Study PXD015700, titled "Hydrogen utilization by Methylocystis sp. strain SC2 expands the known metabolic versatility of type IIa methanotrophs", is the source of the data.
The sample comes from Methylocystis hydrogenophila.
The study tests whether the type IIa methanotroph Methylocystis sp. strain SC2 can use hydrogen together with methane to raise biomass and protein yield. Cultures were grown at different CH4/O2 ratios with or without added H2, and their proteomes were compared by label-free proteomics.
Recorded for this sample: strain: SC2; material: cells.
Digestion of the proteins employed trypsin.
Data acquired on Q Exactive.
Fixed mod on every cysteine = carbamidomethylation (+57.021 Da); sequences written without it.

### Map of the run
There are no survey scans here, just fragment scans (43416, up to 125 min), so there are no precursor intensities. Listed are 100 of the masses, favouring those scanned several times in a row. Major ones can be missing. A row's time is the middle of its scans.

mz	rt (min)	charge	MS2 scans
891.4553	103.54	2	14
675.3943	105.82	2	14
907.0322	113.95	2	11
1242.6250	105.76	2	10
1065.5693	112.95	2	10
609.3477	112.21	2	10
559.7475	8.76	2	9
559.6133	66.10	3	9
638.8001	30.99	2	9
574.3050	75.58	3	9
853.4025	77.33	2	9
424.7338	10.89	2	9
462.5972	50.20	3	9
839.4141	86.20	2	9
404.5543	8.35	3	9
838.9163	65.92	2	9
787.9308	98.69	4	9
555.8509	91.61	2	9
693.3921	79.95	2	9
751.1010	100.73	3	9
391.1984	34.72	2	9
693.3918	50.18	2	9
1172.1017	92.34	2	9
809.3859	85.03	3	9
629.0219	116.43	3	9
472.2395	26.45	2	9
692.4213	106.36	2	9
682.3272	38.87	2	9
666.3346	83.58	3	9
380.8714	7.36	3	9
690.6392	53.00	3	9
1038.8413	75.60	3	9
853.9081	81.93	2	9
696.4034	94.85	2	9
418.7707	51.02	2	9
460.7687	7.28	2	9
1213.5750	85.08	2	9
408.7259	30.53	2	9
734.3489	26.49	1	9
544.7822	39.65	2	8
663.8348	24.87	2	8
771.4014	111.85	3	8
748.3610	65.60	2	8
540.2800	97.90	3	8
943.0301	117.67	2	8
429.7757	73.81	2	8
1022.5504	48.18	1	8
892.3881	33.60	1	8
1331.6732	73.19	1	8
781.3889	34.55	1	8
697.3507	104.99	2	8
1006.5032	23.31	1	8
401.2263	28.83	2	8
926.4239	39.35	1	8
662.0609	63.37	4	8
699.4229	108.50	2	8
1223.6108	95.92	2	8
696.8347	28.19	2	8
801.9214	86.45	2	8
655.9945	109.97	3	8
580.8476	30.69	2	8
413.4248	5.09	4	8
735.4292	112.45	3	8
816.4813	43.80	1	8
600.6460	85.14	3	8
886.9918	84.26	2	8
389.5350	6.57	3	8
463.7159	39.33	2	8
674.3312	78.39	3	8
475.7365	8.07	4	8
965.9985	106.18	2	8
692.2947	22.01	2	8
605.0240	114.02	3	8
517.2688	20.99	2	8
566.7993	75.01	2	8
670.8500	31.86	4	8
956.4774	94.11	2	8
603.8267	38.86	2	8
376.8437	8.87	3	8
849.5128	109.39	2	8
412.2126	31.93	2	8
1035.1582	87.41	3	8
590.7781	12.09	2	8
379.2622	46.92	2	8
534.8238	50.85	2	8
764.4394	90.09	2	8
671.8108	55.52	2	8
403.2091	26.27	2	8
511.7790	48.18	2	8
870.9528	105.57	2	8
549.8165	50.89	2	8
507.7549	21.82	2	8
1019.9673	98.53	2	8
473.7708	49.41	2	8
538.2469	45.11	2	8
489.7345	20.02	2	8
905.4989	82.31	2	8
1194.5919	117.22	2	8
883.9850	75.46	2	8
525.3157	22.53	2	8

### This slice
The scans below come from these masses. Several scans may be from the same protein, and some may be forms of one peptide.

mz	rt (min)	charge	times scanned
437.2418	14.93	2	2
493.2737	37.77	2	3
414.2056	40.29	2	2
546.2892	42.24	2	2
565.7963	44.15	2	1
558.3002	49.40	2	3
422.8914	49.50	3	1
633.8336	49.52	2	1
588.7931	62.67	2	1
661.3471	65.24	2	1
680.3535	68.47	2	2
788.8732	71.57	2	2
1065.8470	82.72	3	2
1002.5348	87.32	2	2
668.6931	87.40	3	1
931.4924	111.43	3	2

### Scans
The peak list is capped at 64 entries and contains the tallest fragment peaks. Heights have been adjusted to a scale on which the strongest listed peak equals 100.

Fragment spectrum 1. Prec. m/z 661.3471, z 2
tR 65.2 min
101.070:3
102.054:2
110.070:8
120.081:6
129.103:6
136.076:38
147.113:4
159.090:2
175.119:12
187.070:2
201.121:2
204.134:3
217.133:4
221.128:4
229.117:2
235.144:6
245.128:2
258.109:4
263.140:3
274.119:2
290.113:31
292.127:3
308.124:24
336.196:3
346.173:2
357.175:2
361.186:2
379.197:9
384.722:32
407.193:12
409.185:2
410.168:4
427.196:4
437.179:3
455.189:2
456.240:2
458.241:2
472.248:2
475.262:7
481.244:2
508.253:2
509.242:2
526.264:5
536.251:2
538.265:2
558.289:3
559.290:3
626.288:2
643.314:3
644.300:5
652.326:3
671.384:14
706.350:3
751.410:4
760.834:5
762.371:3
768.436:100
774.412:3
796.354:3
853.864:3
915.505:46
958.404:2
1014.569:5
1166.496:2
Annotated peaks: {"175.119": "y1 +R", "671.384": "y6", "336.196": "y6++", "768.436": "y7 +P", "384.722": "y7++", "915.505": "y8 +F", "1014.569": "y9 +V", "308.124": "b3 +GSY", "407.193": "b4 +V", "751.410": "y7-NH3", "290.113": "b3-H2O", "536.251": "b5-H2O", "379.197": "a4", "201.121": "int. SL", "217.133": "int. FP-CO", "235.144": "int. YV-CO", "245.128": "int. FP", "263.140": "int. YV", "101.070": "imm Q", "120.081": "imm F", "136.076": "imm Y"}
Best match: GSYVFPPAQSLR
ID confidence: very likely
From: a variant or close relative of Protein meaA (F7D13_08500, A0ABX6EI64, Methylocystis rosea)
Probable second peptide in the scan: AGEVVIDAAIDAPDAAHAHDAEAMER (4+), giving b3 258.109, b4 357.175, y8 958.404, y10 1166.496

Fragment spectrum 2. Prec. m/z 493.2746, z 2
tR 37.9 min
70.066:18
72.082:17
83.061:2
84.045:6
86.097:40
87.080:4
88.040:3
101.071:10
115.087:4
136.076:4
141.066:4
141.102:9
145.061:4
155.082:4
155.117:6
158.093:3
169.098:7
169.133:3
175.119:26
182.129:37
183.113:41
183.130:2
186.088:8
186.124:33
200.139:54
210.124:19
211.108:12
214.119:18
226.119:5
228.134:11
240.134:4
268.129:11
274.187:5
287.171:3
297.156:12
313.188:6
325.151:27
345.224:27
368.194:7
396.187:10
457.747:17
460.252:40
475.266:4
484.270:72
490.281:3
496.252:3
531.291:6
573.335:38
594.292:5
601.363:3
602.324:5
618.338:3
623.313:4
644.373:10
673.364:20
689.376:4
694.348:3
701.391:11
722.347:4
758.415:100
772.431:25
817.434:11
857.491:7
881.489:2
Annotated peaks: {"175.119": "y1 +R", "274.187": "y2 +V", "345.224": "y3 +A", "460.252": "y4 +D", "573.335": "y5 +L", "287.171": "y5++", "644.373": "y6 +A", "701.391": "y7 +G", "758.415": "y8 +G", "857.491": "y9 +V", "228.134": "b2 +QV", "158.093": "y1-NH3", "210.124": "b2-H2O", "211.108": "b2-NH3", "268.129": "b3-NH3", "325.151": "b4-NH3", "396.187": "b5-NH3", "623.313": "b7-H2O", "694.348": "b8-H2O", "101.071": "a1", "200.139": "a2", "484.270": "precursor-H2O++", "186.088": "int. GGA", "214.119": "int. VGG", "72.082": "imm V", "84.045": "imm Q-NH3", "86.097": "imm L/I", "88.040": "imm D"}
Best match: QVGGALDAVR
ID confidence: near certain
From: Protein meaA (F7D13_08500, A0ABX6EI64, Methylocystis rosea)
Probable second peptide in the scan: APGAAQALMR (2+), giving b2 169.098, b3 226.119, b4 297.156, b5 368.194, y4 490.281, b6 496.252, y5 618.338, y6 689.376, y8 817.434

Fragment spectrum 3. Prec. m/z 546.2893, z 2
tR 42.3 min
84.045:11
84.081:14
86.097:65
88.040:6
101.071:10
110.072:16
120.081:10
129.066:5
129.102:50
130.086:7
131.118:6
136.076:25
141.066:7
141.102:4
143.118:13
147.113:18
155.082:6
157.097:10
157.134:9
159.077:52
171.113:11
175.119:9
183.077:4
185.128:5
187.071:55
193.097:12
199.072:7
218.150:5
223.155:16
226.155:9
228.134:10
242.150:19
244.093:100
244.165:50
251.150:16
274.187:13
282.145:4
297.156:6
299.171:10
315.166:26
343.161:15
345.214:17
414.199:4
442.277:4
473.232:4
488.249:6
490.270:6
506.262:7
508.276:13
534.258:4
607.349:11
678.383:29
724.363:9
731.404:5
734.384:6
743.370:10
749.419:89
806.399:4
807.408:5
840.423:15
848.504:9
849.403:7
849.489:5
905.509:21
Annotated peaks: {"147.113": "y1 +K", "244.165": "y2 +P", "345.214": "y3 +T", "508.276": "y4 +Y", "607.349": "y5 +V", "678.383": "y6 +A", "749.419": "y7 +A", "905.509": "y9 +GV", "187.071": "b2 +DA", "244.093": "b3 +G", "343.161": "b4 +V", "414.199": "b5 +A", "129.102": "y1-H2O", "130.086": "y1-NH3", "226.155": "y2-H2O", "490.270": "y4-H2O", "731.404": "y7-H2O", "88.040": "a1", "159.077": "a2", "315.166": "a4", "101.071": "int. AG-CO", "129.066": "int. AG", "143.118": "int. VA-CO", "157.097": "int. GV", "171.113": "int. VA", "228.134": "int. AGV", "242.150": "int. VAA", "299.171": "int. AGVA", "84.081": "imm K-NH3", "136.076": "imm Y"}
Best match: DAGVAAVYTPK
ID confidence: near certain
From: a variant or close relative of Protein meaA (F7D13_08500, A0ABX6EI64, Methylocystis rosea)

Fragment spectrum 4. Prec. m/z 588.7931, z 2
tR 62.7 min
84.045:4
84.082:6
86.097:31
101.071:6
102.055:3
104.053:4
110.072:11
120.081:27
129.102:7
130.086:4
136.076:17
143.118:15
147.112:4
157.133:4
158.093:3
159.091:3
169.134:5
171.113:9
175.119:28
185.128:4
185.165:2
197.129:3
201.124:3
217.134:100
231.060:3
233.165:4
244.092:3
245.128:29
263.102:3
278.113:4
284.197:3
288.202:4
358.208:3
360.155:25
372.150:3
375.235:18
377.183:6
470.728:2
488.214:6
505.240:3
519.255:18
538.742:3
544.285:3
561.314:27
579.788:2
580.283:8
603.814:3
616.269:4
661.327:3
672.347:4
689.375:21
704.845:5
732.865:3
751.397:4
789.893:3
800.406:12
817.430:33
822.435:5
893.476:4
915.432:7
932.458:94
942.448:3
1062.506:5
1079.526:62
Annotated peaks: {"175.119": "y1 +R", "288.202": "y2 +L", "375.235": "y3 +S", "561.314": "y4 +W", "689.375": "y5 +Q", "817.430": "y6 +Q", "932.458": "y7 +D", "1079.526": "y8 +F", "245.128": "b2 +PF", "360.155": "b3 +D", "488.214": "b4 +Q", "616.269": "b5 +Q", "158.093": "y1-NH3", "358.208": "y3-NH3", "544.285": "y4-NH3", "672.347": "y5-NH3", "800.406": "y6-NH3", "915.432": "y7-NH3", "1062.506": "y8-NH3", "217.134": "a2", "579.788": "precursor-H2O++", "580.283": "precursor-NH3++", "201.124": "int. SL", "244.092": "int. DQ", "263.102": "int. FD", "372.150": "int. DQQ", "84.045": "imm Q-NH3", "86.097": "imm L/I", "101.071": "imm Q", "120.081": "imm F", "159.091": "imm W"}
Best match: PFDQQWSLR
ID confidence: near certain
From: Protein meaA (F7D13_08500, A0ABX6EI64, Methylocystis rosea)

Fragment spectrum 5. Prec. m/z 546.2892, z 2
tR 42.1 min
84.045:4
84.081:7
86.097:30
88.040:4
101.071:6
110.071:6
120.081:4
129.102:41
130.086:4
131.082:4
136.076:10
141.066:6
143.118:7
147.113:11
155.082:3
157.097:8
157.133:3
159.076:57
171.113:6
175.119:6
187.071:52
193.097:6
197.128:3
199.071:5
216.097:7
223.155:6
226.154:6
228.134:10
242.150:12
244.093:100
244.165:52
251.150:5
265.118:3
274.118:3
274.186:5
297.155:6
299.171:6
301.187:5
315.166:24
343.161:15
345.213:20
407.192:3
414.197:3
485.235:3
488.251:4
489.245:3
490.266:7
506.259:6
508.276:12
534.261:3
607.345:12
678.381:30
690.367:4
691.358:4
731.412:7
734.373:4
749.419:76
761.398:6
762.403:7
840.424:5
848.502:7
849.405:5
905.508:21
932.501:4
The same precursor as scan 3 and at about the same time. Shared peaks include that scan's y1, y2, y3, y4, y5, y6, y7 and y9.
Annotated peaks: {"147.113": "y1 +K", "244.165": "y2 +P", "345.213": "y3 +T", "508.276": "y4 +Y", "607.345": "y5 +V", "678.381": "y6 +A", "749.419": "y7 +A", "905.508": "y9 +GV", "187.071": "b2 +DA", "244.093": "b3 +G", "343.161": "b4 +V", "414.197": "b5 +A", "485.235": "b6 +A", "129.102": "y1-H2O", "130.086": "y1-NH3", "226.154": "y2-H2O", "490.266": "y4-H2O", "731.412": "y7-H2O", "88.040": "a1", "159.076": "a2", "216.097": "a3", "315.166": "a4", "143.118": "int. VA-CO", "157.097": "int. GV", "171.113": "int. VA", "228.134": "int. AGV", "242.150": "int. VAA", "265.118": "int. YT", "299.171": "int. AGVA", "84.081": "imm K-NH3", "136.076": "imm Y"}
Best match: DAGVAAVYTPK
ID confidence: near certain
From: a variant or close relative of Protein meaA (F7D13_08500, A0ABX6EI64, Methylocystis rosea)

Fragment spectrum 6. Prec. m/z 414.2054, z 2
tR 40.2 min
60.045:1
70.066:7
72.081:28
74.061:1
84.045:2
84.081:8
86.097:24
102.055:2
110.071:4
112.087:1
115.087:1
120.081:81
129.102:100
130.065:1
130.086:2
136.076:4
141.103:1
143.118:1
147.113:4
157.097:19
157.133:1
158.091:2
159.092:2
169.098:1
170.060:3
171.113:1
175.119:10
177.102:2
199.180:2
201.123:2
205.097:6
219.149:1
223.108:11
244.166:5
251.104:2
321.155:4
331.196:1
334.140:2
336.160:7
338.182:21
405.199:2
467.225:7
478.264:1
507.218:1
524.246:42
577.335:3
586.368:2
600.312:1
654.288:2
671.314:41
Annotated peaks: {"175.119": "y1 +R", "338.182": "y2 +Y", "467.225": "y3 +E", "524.246": "y4 +G", "671.314": "y5 +F", "336.160": "y5++", "157.097": "b2 +GV", "158.091": "y1-NH3", "321.155": "y2-NH3", "507.218": "y4-NH3", "654.288": "y5-NH3", "129.102": "a2", "405.199": "precursor-H2O++", "177.102": "int. FG-CO", "205.097": "int. FG", "334.140": "int. FGE", "72.081": "imm V", "84.045": "imm E-H2O", "102.055": "imm E", "112.087": "imm R-NH3", "120.081": "imm F", "136.076": "imm Y"}
Best match: GVFGEYR
ID confidence: near certain
From: Protein meaA (F7D13_08500, A0ABX6EI64, Methylocystis rosea)

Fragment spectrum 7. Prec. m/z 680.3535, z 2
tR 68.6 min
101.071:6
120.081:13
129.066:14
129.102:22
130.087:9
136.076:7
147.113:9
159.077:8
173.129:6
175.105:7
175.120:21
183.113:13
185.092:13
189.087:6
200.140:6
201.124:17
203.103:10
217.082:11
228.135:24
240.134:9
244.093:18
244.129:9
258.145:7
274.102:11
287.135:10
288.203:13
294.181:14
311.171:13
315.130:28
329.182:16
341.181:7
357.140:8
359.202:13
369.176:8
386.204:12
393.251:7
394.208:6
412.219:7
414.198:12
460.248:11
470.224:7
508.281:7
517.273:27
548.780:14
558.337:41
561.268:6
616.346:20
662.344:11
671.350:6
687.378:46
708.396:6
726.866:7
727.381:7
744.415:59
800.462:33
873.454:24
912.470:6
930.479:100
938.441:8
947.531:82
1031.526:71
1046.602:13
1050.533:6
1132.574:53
Annotated peaks: {"175.120": "y1 +R", "288.203": "y2 +L", "558.337": "y5 +GNV", "744.415": "y6 +W", "873.454": "y7 +E", "930.479": "y8 +G", "1031.526": "y9 +T", "1132.574": "y10 +T", "129.066": "b2 +AG", "228.135": "b3 +V", "329.182": "b4 +T", "727.381": "y6-NH3", "912.470": "y8-H2O", "311.171": "b4-H2O", "412.219": "b5-H2O", "101.071": "a2", "200.140": "a3", "671.350": "precursor-H2O++", "159.077": "int. TG", "173.129": "int. VT-CO", "183.113": "int. VT-H2O", "185.092": "int. TT-H2O", "201.124": "int. VT", "203.103": "int. TT", "240.134": "int. GVT-H2O", "258.145": "int. GVT"}
Best match: AGVTTGEWGNVLR
ID confidence: near certain
From: Protein meaA (F7D13_08500, A0ABX6EI64, Methylocystis rosea)
Probable second peptide in the scan: GADAVFIAVGTPSR (2+), giving b3 244.093, b4 315.130, y3 359.202, b5 414.198, y4 460.248, y5 517.273, b6 561.268, y6 616.346, y7 687.378, y8 800.462, y9 947.531, y10 1046.602

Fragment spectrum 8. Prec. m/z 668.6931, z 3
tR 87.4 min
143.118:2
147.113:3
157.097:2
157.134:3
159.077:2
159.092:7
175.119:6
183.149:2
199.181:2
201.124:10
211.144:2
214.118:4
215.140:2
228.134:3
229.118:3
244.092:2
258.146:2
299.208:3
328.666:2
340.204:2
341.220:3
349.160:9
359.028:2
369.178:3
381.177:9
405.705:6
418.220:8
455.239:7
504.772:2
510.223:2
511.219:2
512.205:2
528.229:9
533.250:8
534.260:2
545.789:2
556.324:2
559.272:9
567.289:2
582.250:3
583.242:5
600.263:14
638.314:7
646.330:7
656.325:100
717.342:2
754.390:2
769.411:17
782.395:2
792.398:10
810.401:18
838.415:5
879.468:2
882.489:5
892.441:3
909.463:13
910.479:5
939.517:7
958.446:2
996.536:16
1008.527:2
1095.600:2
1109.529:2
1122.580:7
Annotated peaks: {"147.113": "y1 +K", "559.272": "y5", "656.325": "y6 +P", "328.666": "y6++", "769.411": "y7 +I", "882.489": "y8 +I", "939.517": "y9 +G", "996.536": "y10 +G", "1095.600": "y11 +V", "600.263": "b6", "810.401": "b8 +PL", "909.463": "b9 +V", "1008.527": "b10 +V", "1122.580": "b12 +GG", "258.146": "y2-H2O", "638.314": "y6-H2O", "511.219": "b5-H2O", "512.205": "b5-NH3", "582.250": "b6-H2O", "583.242": "b6-NH3", "792.398": "b8-H2O", "892.441": "b9-NH3", "157.097": "int. GV", "183.149": "int. PL-CO", "211.144": "int. PL", "214.118": "int. VGG", "228.134": "int. GGI", "341.220": "int. GGII", "381.177": "int. PPAD", "510.223": "int. PPADE"}
Best match: QEGVDAPLVVGGIIPPADEK
ID confidence: near certain
From: a variant or close relative of Protein meaA (F7D13_08500, A0ABX6EI64, Methylocystis rosea)

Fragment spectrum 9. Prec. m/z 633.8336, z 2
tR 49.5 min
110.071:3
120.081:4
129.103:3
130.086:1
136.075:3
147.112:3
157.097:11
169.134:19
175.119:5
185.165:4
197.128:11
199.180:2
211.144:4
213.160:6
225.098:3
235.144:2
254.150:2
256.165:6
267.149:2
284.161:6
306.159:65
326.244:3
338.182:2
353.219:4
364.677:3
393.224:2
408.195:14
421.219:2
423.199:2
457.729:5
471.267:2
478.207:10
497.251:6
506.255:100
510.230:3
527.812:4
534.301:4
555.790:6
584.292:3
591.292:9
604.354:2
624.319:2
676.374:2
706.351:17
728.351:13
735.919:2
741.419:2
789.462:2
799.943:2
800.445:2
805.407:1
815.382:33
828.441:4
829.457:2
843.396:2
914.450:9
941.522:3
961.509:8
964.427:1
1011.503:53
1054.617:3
Annotated peaks: {"175.119": "y1 +R", "306.159": "y2 +M", "478.207": "y4 +GD", "591.292": "y5 +L", "728.351": "y6 +H", "364.677": "y6++", "815.382": "y7 +S", "408.195": "y7++", "914.450": "y8 +V", "457.729": "y8++", "1011.503": "y9 +P", "506.255": "y9++", "555.790": "y10++ +V", "157.097": "b2 +VG", "256.165": "b3 +V", "353.219": "b4 +P", "676.374": "b7 +VSH", "789.462": "b8 +L", "961.509": "b10 +GD", "497.251": "y9-H2O++", "129.103": "a2", "169.134": "int. VP-CO", "197.128": "int. VP", "225.098": "int. SH", "254.150": "int. GVP", "284.161": "int. PVS", "338.182": "int. SHL", "421.219": "int. PVSH", "423.199": "int. HLGD", "534.301": "int. PVSHL", "110.071": "imm H"}
Best match: VGVPVSHLGDMR
ID confidence: near certain
From: Protein meaA (F7D13_08500, A0ABX6EI64, Methylocystis rosea)

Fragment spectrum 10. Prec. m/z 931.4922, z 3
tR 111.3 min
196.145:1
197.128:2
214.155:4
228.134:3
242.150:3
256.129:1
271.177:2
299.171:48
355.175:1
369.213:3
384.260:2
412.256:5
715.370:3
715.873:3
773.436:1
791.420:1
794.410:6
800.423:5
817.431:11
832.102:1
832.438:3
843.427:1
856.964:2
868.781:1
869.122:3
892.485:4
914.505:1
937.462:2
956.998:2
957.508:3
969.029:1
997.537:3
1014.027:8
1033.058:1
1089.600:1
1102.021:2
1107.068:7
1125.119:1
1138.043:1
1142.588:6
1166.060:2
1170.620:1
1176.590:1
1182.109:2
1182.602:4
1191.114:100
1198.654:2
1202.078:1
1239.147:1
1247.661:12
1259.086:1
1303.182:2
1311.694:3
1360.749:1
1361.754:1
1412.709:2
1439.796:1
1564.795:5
Annotated peaks: {"817.431": "y6", "1176.590": "y9 +PFD", "715.370": "y11++ +PR", "800.423": "y13++ +GL", "856.964": "y14++ +L", "892.485": "y15++ +A", "956.998": "y16++ +E", "1014.027": "y17++ +N", "1107.068": "y18++ +W", "1142.588": "y19++ +A", "1191.114": "y20++ +P", "1247.661": "y21++ +L", "832.102": "y21+++", "1311.694": "y22++ +Q", "299.171": "b3 +AVQ", "412.256": "b4 +L", "1412.709": "y11-NH3", "791.420": "y13-H2O++", "1182.109": "y20-H2O++", "1182.602": "y20-NH3++", "1239.147": "y21-NH3++", "271.177": "a3", "384.260": "a4", "214.155": "int. QL-CO", "228.134": "int. VQ", "242.150": "int. QL", "355.175": "int. PAW", "715.873": "y11++ isotope", "832.438": "y21+++ isotope", "957.508": "y16++ isotope"}
Best match: AVQLPAWNEALGLPRPFDQQWSLR
ID confidence: near certain
From: Protein meaA (F7D13_08500, A0ABX6EI64, Methylocystis rosea)

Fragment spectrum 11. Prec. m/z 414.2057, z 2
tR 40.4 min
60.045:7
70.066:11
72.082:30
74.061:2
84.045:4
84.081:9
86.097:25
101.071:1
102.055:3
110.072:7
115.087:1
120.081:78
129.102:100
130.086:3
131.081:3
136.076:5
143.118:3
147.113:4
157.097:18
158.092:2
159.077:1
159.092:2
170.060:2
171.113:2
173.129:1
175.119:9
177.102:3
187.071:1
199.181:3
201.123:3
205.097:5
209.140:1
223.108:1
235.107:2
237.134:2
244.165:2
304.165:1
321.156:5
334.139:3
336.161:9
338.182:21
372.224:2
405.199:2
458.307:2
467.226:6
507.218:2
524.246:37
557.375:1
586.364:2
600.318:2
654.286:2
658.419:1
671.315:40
Same precursor as scan 6 and at about the same time. The peaks in common include that scan's b2, y1, y2, y3, y4, y5 and y5++.
Annotated peaks: {"175.119": "y1 +R", "338.182": "y2 +Y", "467.226": "y3 +E", "524.246": "y4 +G", "671.315": "y5 +F", "336.161": "y5++", "157.097": "b2 +GV", "304.165": "b3 +F", "158.092": "y1-NH3", "321.156": "y2-NH3", "507.218": "y4-NH3", "654.286": "y5-NH3", "129.102": "a2", "405.199": "precursor-H2O++", "159.077": "int. GE-CO", "177.102": "int. FG-CO", "187.071": "int. GE", "205.097": "int. FG", "334.139": "int. FGE", "72.082": "imm V", "84.045": "imm E-H2O", "102.055": "imm E", "120.081": "imm F", "136.076": "imm Y"}
Best match: GVFGEYR
ID confidence: near certain
From: Protein meaA (F7D13_08500, A0ABX6EI64, Methylocystis rosea)

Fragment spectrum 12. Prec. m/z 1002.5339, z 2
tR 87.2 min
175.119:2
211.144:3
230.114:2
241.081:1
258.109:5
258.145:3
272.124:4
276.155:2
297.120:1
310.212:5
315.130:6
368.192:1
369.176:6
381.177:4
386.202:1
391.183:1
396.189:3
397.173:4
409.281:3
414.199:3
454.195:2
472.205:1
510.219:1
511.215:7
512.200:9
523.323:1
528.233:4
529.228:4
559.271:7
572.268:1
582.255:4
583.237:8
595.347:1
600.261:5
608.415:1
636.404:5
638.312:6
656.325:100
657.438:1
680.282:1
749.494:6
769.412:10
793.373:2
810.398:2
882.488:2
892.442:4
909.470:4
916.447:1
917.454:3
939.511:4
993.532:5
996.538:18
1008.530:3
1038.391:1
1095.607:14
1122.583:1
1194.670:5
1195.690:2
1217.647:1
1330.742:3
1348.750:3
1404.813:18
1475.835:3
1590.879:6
Same neutral mass as scan 8, at another charge and at about the same time. The peaks in common include scan 8's b12, y5, y6, y7, y8, y9, y10 and y11.
Annotated peaks: {"276.155": "y2 +EK", "391.183": "y3 +D", "559.271": "y5 +PA", "656.325": "y6 +P", "769.412": "y7 +I", "882.488": "y8 +I", "939.511": "y9 +G", "996.538": "y10 +G", "1095.607": "y11 +V", "1194.670": "y12 +V", "1404.813": "y14 +PL", "1475.835": "y15 +A", "1590.879": "y16 +D", "258.109": "b2 +QE", "315.130": "b3 +G", "414.199": "b4 +V", "529.228": "b5 +D", "600.261": "b6 +A", "810.398": "b8 +PL", "909.470": "b9 +V", "1008.530": "b10 +V", "1122.583": "b12 +GG", "1348.750": "b14 +II", "258.145": "y2-H2O", "638.312": "y6-H2O", "241.081": "b2-NH3", "297.120": "b3-H2O", "396.189": "b4-H2O", "397.173": "b4-NH3", "511.215": "b5-H2O", "512.200": "b5-NH3", "582.255": "b6-H2O", "583.237": "b6-NH3", "680.282": "b7-NH3", "793.373": "b8-NH3", "892.442": "b9-NH3", "1217.647": "b13-H2O", "1330.742": "b14-H2O", "230.114": "a2", "386.202": "a4", "572.268": "a6", "993.532": "precursor-H2O++", "211.144": "int. PL", "272.124": "int. GVD", "310.212": "int. PLV", "381.177": "int. PPAD", "409.281": "int. PLVV", "510.219": "int. PPADE", "523.323": "int. PLVVGG"}
Best match: QEGVDAPLVVGGIIPPADEK
ID confidence: near certain
From: a variant or close relative of Protein meaA (F7D13_08500, A0ABX6EI64, Methylocystis rosea)

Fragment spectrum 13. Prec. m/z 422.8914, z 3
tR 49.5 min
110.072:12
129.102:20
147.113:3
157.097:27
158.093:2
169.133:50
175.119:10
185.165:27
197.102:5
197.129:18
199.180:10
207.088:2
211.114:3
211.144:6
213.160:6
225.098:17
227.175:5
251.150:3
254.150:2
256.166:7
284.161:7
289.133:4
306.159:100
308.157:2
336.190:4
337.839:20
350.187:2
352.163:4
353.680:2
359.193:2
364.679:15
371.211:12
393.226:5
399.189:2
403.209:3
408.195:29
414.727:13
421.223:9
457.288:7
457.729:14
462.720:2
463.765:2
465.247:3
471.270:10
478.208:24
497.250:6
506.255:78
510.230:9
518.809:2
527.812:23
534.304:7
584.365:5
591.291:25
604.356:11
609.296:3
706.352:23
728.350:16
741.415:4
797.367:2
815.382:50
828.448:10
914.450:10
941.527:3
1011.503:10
The same neutral mass as scan 9, in a different charge state and at about the same time. Recurring here: scan 9's y6, y6++, y7, y7++, y8, y8++, y9 and y9++.
Annotated peaks: {"175.119": "y1 +R", "306.159": "y2 +M", "478.208": "y4 +GD", "591.291": "y5 +L", "728.350": "y6 +H", "364.679": "y6++", "815.382": "y7 +S", "408.195": "y7++", "914.450": "y8 +V", "457.729": "y8++", "1011.503": "y9 +P", "506.255": "y9++", "337.839": "y9+++", "157.097": "b2 +VG", "256.166": "b3 +V", "158.093": "y1-NH3", "289.133": "y2-NH3", "797.367": "y7-H2O", "399.189": "y7-H2O++", "497.250": "y9-H2O++", "129.102": "a2", "169.133": "int. VP-CO", "197.102": "int. SH-CO", "197.129": "int. VP", "207.088": "int. SH-H2O", "225.098": "int. SH", "251.150": "int. HL", "254.150": "int. GVP", "284.161": "int. PVS", "534.304": "int. PVSHL", "110.072": "imm H"}
Best match: VGVPVSHLGDMR
ID confidence: near certain
From: Protein meaA (F7D13_08500, A0ABX6EI64, Methylocystis rosea)

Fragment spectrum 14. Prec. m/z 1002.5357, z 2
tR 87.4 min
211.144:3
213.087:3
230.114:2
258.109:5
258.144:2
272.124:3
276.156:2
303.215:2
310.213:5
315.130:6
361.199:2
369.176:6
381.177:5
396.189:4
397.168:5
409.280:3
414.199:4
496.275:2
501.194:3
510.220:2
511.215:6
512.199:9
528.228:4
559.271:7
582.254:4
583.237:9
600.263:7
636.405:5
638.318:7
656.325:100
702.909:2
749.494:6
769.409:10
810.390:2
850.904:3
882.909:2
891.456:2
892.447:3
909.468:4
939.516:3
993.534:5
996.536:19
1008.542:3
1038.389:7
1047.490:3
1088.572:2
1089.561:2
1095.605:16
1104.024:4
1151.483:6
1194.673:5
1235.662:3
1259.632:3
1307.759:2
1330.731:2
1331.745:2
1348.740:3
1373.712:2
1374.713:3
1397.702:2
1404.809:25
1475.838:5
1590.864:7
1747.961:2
The same neutral mass as scan 8, at another charge and at about the same time. Shared peaks include that scan's b9, b10, y5, y6, y7, y9, y10 and y11.
Annotated peaks: {"276.156": "y2 +EK", "559.271": "y5 +PAD", "656.325": "y6 +P", "769.409": "y7 +I", "939.516": "y9 +GI", "996.536": "y10 +G", "1095.605": "y11 +V", "1194.673": "y12 +V", "1307.759": "y13 +L", "1404.809": "y14 +P", "702.909": "y14++", "1475.838": "y15 +A", "1590.864": "y16 +D", "258.109": "b2 +QE", "315.130": "b3 +G", "414.199": "b4 +V", "600.263": "b6 +DA", "909.468": "b9 +PLV", "1008.542": "b10 +V", "1235.662": "b13 +GGI", "1348.740": "b14 +I", "258.144": "y2-H2O", "638.318": "y6-H2O", "396.189": "b4-H2O", "397.168": "b4-NH3", "511.215": "b5-H2O", "512.199": "b5-NH3", "582.254": "b6-H2O", "583.237": "b6-NH3", "891.456": "b9-H2O", "892.447": "b9-NH3", "1330.731": "b14-H2O", "230.114": "a2", "993.534": "precursor-H2O++", "211.144": "int. PL", "272.124": "int. GVD", "310.213": "int. PLV", "381.177": "int. PPAD", "409.280": "int. PLVV", "510.220": "int. PPADE", "1331.745": "b14-H2O isotope"}
Best match: QEGVDAPLVVGGIIPPADEK
ID confidence: near certain
From: a variant or close relative of Protein meaA (F7D13_08500, A0ABX6EI64, Methylocystis rosea)

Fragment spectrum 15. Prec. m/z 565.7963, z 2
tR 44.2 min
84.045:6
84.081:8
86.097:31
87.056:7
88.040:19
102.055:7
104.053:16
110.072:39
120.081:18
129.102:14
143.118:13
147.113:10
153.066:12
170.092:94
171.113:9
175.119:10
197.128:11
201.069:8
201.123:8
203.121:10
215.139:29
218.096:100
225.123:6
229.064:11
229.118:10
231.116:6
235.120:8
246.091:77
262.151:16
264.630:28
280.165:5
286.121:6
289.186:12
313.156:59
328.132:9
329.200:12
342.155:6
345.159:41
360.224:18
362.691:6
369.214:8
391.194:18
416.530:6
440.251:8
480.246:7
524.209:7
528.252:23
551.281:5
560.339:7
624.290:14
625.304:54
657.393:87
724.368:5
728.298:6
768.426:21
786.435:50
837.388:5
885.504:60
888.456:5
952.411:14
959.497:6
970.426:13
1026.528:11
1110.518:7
Annotated peaks: {"147.113": "y1 +K", "289.186": "y3 +AA", "360.224": "y4 +A", "560.339": "y6 +SI", "657.393": "y7 +P", "329.200": "y7++", "786.435": "y8 +E", "885.504": "y9 +V", "246.091": "b2 +NM", "345.159": "b3 +V", "129.102": "y1-H2O", "201.123": "y2-NH3", "768.426": "y8-H2O", "229.064": "b2-NH3", "328.132": "b3-NH3", "87.056": "a1", "218.096": "a2", "203.121": "int. MV-CO", "229.118": "int. VE", "231.116": "int. MV", "369.214": "int. PSIA", "440.251": "int. PSIAA", "84.045": "imm E-H2O", "84.081": "imm K-NH3", "86.097": "imm L/I", "102.055": "imm E", "104.053": "imm M"}
Best match: NMVEPSIAAAK
ID confidence: near certain
From: Protein meaA (F7D13_08500, A0ABX6EI64, Methylocystis rosea)

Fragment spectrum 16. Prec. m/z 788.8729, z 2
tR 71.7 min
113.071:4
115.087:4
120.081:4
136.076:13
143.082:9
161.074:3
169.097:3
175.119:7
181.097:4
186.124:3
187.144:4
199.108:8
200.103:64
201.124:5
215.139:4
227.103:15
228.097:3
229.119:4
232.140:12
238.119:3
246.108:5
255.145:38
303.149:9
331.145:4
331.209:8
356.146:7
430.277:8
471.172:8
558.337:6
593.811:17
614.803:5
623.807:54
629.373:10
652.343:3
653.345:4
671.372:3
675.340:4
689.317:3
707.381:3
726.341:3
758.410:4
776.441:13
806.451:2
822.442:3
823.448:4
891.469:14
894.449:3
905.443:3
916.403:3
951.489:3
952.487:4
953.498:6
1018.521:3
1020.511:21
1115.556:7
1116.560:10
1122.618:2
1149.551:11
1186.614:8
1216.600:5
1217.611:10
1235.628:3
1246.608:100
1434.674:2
Annotated peaks: {"175.119": "y1 +R", "232.140": "y2 +G", "331.209": "y3 +V", "430.277": "y4 +V", "558.337": "y5 +Q", "629.373": "y6 +A", "776.441": "y7 +F", "891.469": "y8 +D", "1020.511": "y9 +E", "1149.551": "y10 +E", "1246.608": "y11 +P", "623.807": "y11++", "1434.674": "y13 +GM", "143.082": "b2 +AA", "200.103": "b3 +G", "331.145": "b4 +M", "614.803": "y11-H2O++", "115.087": "a2", "303.149": "a4", "199.108": "int. PE-CO", "227.103": "int. PE", "356.146": "int. PEE", "471.172": "int. PEED", "120.081": "imm F"}
Best match: AAGMPEEDFAQVVGR
ID confidence: near certain
From: Protein meaA (F7D13_08500, A0ABX6EI64, Methylocystis rosea)
Probable second peptide in the scan: SGTLTYEAVFQTTR (2+), giving b3 246.108, y5 652.343, y7 822.442, y8 951.489

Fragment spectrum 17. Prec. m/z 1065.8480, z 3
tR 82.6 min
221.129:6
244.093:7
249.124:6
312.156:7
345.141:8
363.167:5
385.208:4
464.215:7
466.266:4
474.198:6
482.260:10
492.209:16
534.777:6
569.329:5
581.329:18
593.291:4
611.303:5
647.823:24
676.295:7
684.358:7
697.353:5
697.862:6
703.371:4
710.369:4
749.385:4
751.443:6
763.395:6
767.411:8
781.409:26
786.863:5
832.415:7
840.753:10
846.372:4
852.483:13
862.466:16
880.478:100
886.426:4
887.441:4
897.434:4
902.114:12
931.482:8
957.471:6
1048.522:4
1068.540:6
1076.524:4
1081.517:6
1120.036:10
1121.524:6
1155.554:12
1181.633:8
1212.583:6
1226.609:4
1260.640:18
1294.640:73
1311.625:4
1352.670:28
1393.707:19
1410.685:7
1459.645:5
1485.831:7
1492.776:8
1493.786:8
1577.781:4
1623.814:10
Annotated peaks: {"703.371": "y6", "832.415": "y7 +E", "931.482": "y8 +V", "1068.540": "y9 +H", "534.777": "y9++", "1294.640": "y11 +PE", "647.823": "y11++", "1393.707": "y12 +V", "697.353": "y12++", "1492.776": "y13 +V", "1623.814": "y14 +M", "1076.524": "y19++", "1120.036": "y20++ +S", "1155.554": "y21++ +A", "1260.640": "y23++ +PL", "1352.670": "y25++ +PS", "249.124": "b2 +FT", "363.167": "b4 +GG", "492.209": "b5 +E", "676.295": "b7 +PS", "886.426": "b9 +PL", "957.471": "b10 +A", "1459.645": "b15", "474.198": "b5-H2O", "221.129": "a2", "464.215": "a5", "244.093": "int. DQ", "345.141": "int. TGGE", "466.266": "int. PSPLA", "1493.786": "y13 isotope"}
Best match: FTGGEPSPLASGDDQIMVVPEHVEAEQISR
ID confidence: near certain
From: Protein meaA (F7D13_08500, A0ABX6EI64, Methylocystis rosea)

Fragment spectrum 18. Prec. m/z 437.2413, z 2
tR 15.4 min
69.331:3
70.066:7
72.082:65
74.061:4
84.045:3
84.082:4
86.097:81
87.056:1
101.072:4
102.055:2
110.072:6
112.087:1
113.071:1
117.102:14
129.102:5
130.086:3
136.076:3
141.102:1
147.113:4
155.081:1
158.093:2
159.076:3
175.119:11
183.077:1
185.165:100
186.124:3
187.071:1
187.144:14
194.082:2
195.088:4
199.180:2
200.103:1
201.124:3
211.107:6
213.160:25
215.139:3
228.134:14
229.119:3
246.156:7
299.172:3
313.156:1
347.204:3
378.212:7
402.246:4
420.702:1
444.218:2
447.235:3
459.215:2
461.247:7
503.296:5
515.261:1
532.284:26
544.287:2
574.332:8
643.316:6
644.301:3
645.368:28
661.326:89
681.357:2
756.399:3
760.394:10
Annotated peaks: {"175.119": "y1 +R", "246.156": "y2 +A", "347.204": "y3 +T", "461.247": "y4 +N", "532.284": "y5 +A", "661.326": "y6 +E", "760.394": "y7 +V", "213.160": "b2 +LV", "158.093": "y1-NH3", "444.218": "y4-NH3", "515.261": "y5-NH3", "643.316": "y6-H2O", "644.301": "y6-NH3", "681.357": "b7-H2O", "185.165": "a2", "201.124": "int. VE-CO", "211.107": "int. VE-H2O", "229.119": "int. VE", "72.082": "imm V", "74.061": "imm T", "84.045": "imm E-H2O", "86.097": "imm L/I", "87.056": "imm N", "102.055": "imm E", "112.087": "imm R-NH3"}
Best match: LVEANTAR
ID confidence: near certain
From: Protein meaA (F7D13_08500, A0ABX6EI64, Methylocystis rosea)

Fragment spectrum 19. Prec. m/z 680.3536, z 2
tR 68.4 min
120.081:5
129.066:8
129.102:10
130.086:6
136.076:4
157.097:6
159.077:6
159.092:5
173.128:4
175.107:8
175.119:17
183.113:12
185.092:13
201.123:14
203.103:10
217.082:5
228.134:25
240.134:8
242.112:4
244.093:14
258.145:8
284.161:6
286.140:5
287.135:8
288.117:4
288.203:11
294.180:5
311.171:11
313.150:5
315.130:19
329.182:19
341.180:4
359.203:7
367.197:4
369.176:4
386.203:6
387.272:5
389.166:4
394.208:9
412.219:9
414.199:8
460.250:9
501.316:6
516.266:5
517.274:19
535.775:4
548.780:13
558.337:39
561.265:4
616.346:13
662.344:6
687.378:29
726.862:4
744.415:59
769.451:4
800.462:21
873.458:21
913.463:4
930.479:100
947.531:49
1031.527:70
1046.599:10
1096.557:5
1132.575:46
The same precursor as scan 7 and at about the same time. Shared peaks include that scan's y1, y2, y5, y6, y7, y8, y9 and y10.
Annotated peaks: {"175.119": "y1 +R", "288.203": "y2 +L", "387.272": "y3 +V", "501.316": "y4 +N", "558.337": "y5 +G", "744.415": "y6 +W", "873.458": "y7 +E", "930.479": "y8 +G", "1031.527": "y9 +T", "516.266": "y9++", "1132.575": "y10 +T", "129.066": "b2 +AG", "228.134": "b3 +V", "329.182": "b4 +T", "311.171": "b4-H2O", "412.219": "b5-H2O", "129.102": "int. GV-CO", "157.097": "int. GV", "159.077": "int. TG", "173.128": "int. VT-CO", "175.107": "int. TT-CO", "183.113": "int. VT-H2O", "185.092": "int. TT-H2O", "201.123": "int. VT", "203.103": "int. TT", "240.134": "int. GVT-H2O", "258.145": "int. GVT", "288.117": "int. TGE", "389.166": "int. TTGE", "159.092": "imm W"}
Best match: AGVTTGEWGNVLR
ID confidence: near certain
From: Protein meaA (F7D13_08500, A0ABX6EI64, Methylocystis rosea)
Probable second peptide in the scan: GADAVFIAVGTPSR (2+), giving b3 244.093, b4 315.130, y3 359.203, b5 414.199, y4 460.250, y5 517.274, b6 561.265, y7 687.378, y8 800.462, y9 947.531, y10 1046.599

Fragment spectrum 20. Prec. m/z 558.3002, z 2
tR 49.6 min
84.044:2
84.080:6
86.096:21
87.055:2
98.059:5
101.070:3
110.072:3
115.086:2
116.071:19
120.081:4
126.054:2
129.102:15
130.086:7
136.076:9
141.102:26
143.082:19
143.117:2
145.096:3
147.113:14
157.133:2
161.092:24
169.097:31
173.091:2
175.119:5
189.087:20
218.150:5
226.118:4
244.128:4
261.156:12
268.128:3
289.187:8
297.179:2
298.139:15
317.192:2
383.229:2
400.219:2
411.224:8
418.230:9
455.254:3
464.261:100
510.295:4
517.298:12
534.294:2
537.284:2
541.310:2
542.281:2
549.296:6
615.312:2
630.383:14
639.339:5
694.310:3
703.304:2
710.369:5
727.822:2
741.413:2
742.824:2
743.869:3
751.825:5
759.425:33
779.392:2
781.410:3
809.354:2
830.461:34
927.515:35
Annotated peaks: {"147.113": "y1 +K", "218.150": "y2 +A", "289.187": "y3 +A", "418.230": "y4 +E", "517.298": "y5 +V", "630.383": "y6 +L", "759.425": "y7 +E", "830.461": "y8 +A", "927.515": "y9 +P", "464.261": "y9++", "189.087": "b2 +ST", "129.102": "y1-H2O", "130.086": "y1-NH3", "400.219": "y4-H2O", "741.413": "y7-H2O", "455.254": "y9-H2O++", "268.128": "b3-H2O", "161.092": "a2", "549.296": "precursor-H2O++", "115.086": "int. AA-CO", "141.102": "int. PA-CO", "143.082": "int. AA", "169.097": "int. PA", "298.139": "int. PAE", "411.224": "int. PAEL", "510.295": "int. PAELV", "639.339": "int. PAELVE", "84.044": "imm E-H2O", "84.080": "imm K-NH3", "86.096": "imm L/I"}
Best match: STPAELVEAAK
ID confidence: near certain
From: Protein meaA (F7D13_08500, A0ABX6EI64, Methylocystis rosea)

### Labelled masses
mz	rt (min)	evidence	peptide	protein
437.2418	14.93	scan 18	LVEANTAR	Protein meaA (A0ABX6EI64)
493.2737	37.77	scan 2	QVGGALDAVR	Protein meaA (A0ABX6EI64)
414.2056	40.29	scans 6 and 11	GVFGEYR	Protein meaA (A0ABX6EI64)
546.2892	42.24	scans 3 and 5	DAGVAAVYTPK	a variant or close relative of Protein meaA (A0ABX6EI64)
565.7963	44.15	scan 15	NMVEPSIAAAK	Protein meaA (A0ABX6EI64)
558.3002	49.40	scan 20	STPAELVEAAK	Protein meaA (A0ABX6EI64)
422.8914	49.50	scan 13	VGVPVSHLGDMR	Protein meaA (A0ABX6EI64)
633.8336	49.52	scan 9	VGVPVSHLGDMR	Protein meaA (A0ABX6EI64)
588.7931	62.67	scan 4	PFDQQWSLR	Protein meaA (A0ABX6EI64)
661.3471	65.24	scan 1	GSYVFPPAQSLR	a variant or close relative of Protein meaA (A0ABX6EI64)
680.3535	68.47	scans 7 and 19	AGVTTGEWGNVLR	Protein meaA (A0ABX6EI64)
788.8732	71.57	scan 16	AAGMPEEDFAQVVGR	Protein meaA (A0ABX6EI64)
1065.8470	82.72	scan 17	FTGGEPSPLASGDDQIMVVPEHVEAEQISR	Protein meaA (A0ABX6EI64)
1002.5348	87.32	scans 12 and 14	QEGVDAPLVVGGIIPPADEK	a variant or close relative of Protein meaA (A0ABX6EI64)
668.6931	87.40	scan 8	QEGVDAPLVVGGIIPPADEK	a variant or close relative of Protein meaA (A0ABX6EI64)
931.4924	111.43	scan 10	AVQLPAWNEALGLPRPFDQQWSLR	Protein meaA (A0ABX6EI64)

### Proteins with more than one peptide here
- Scans 1, 2, 3, 4, 5, 6, 7, 8, 9, 10, 11, 12, 13, 14, 15, 16, 17, 18, 19 and 20: 14 peptides of Protein meaA (F7D13_08500, A0ABX6EI64, Methylocystis rosea) or of its close relatives.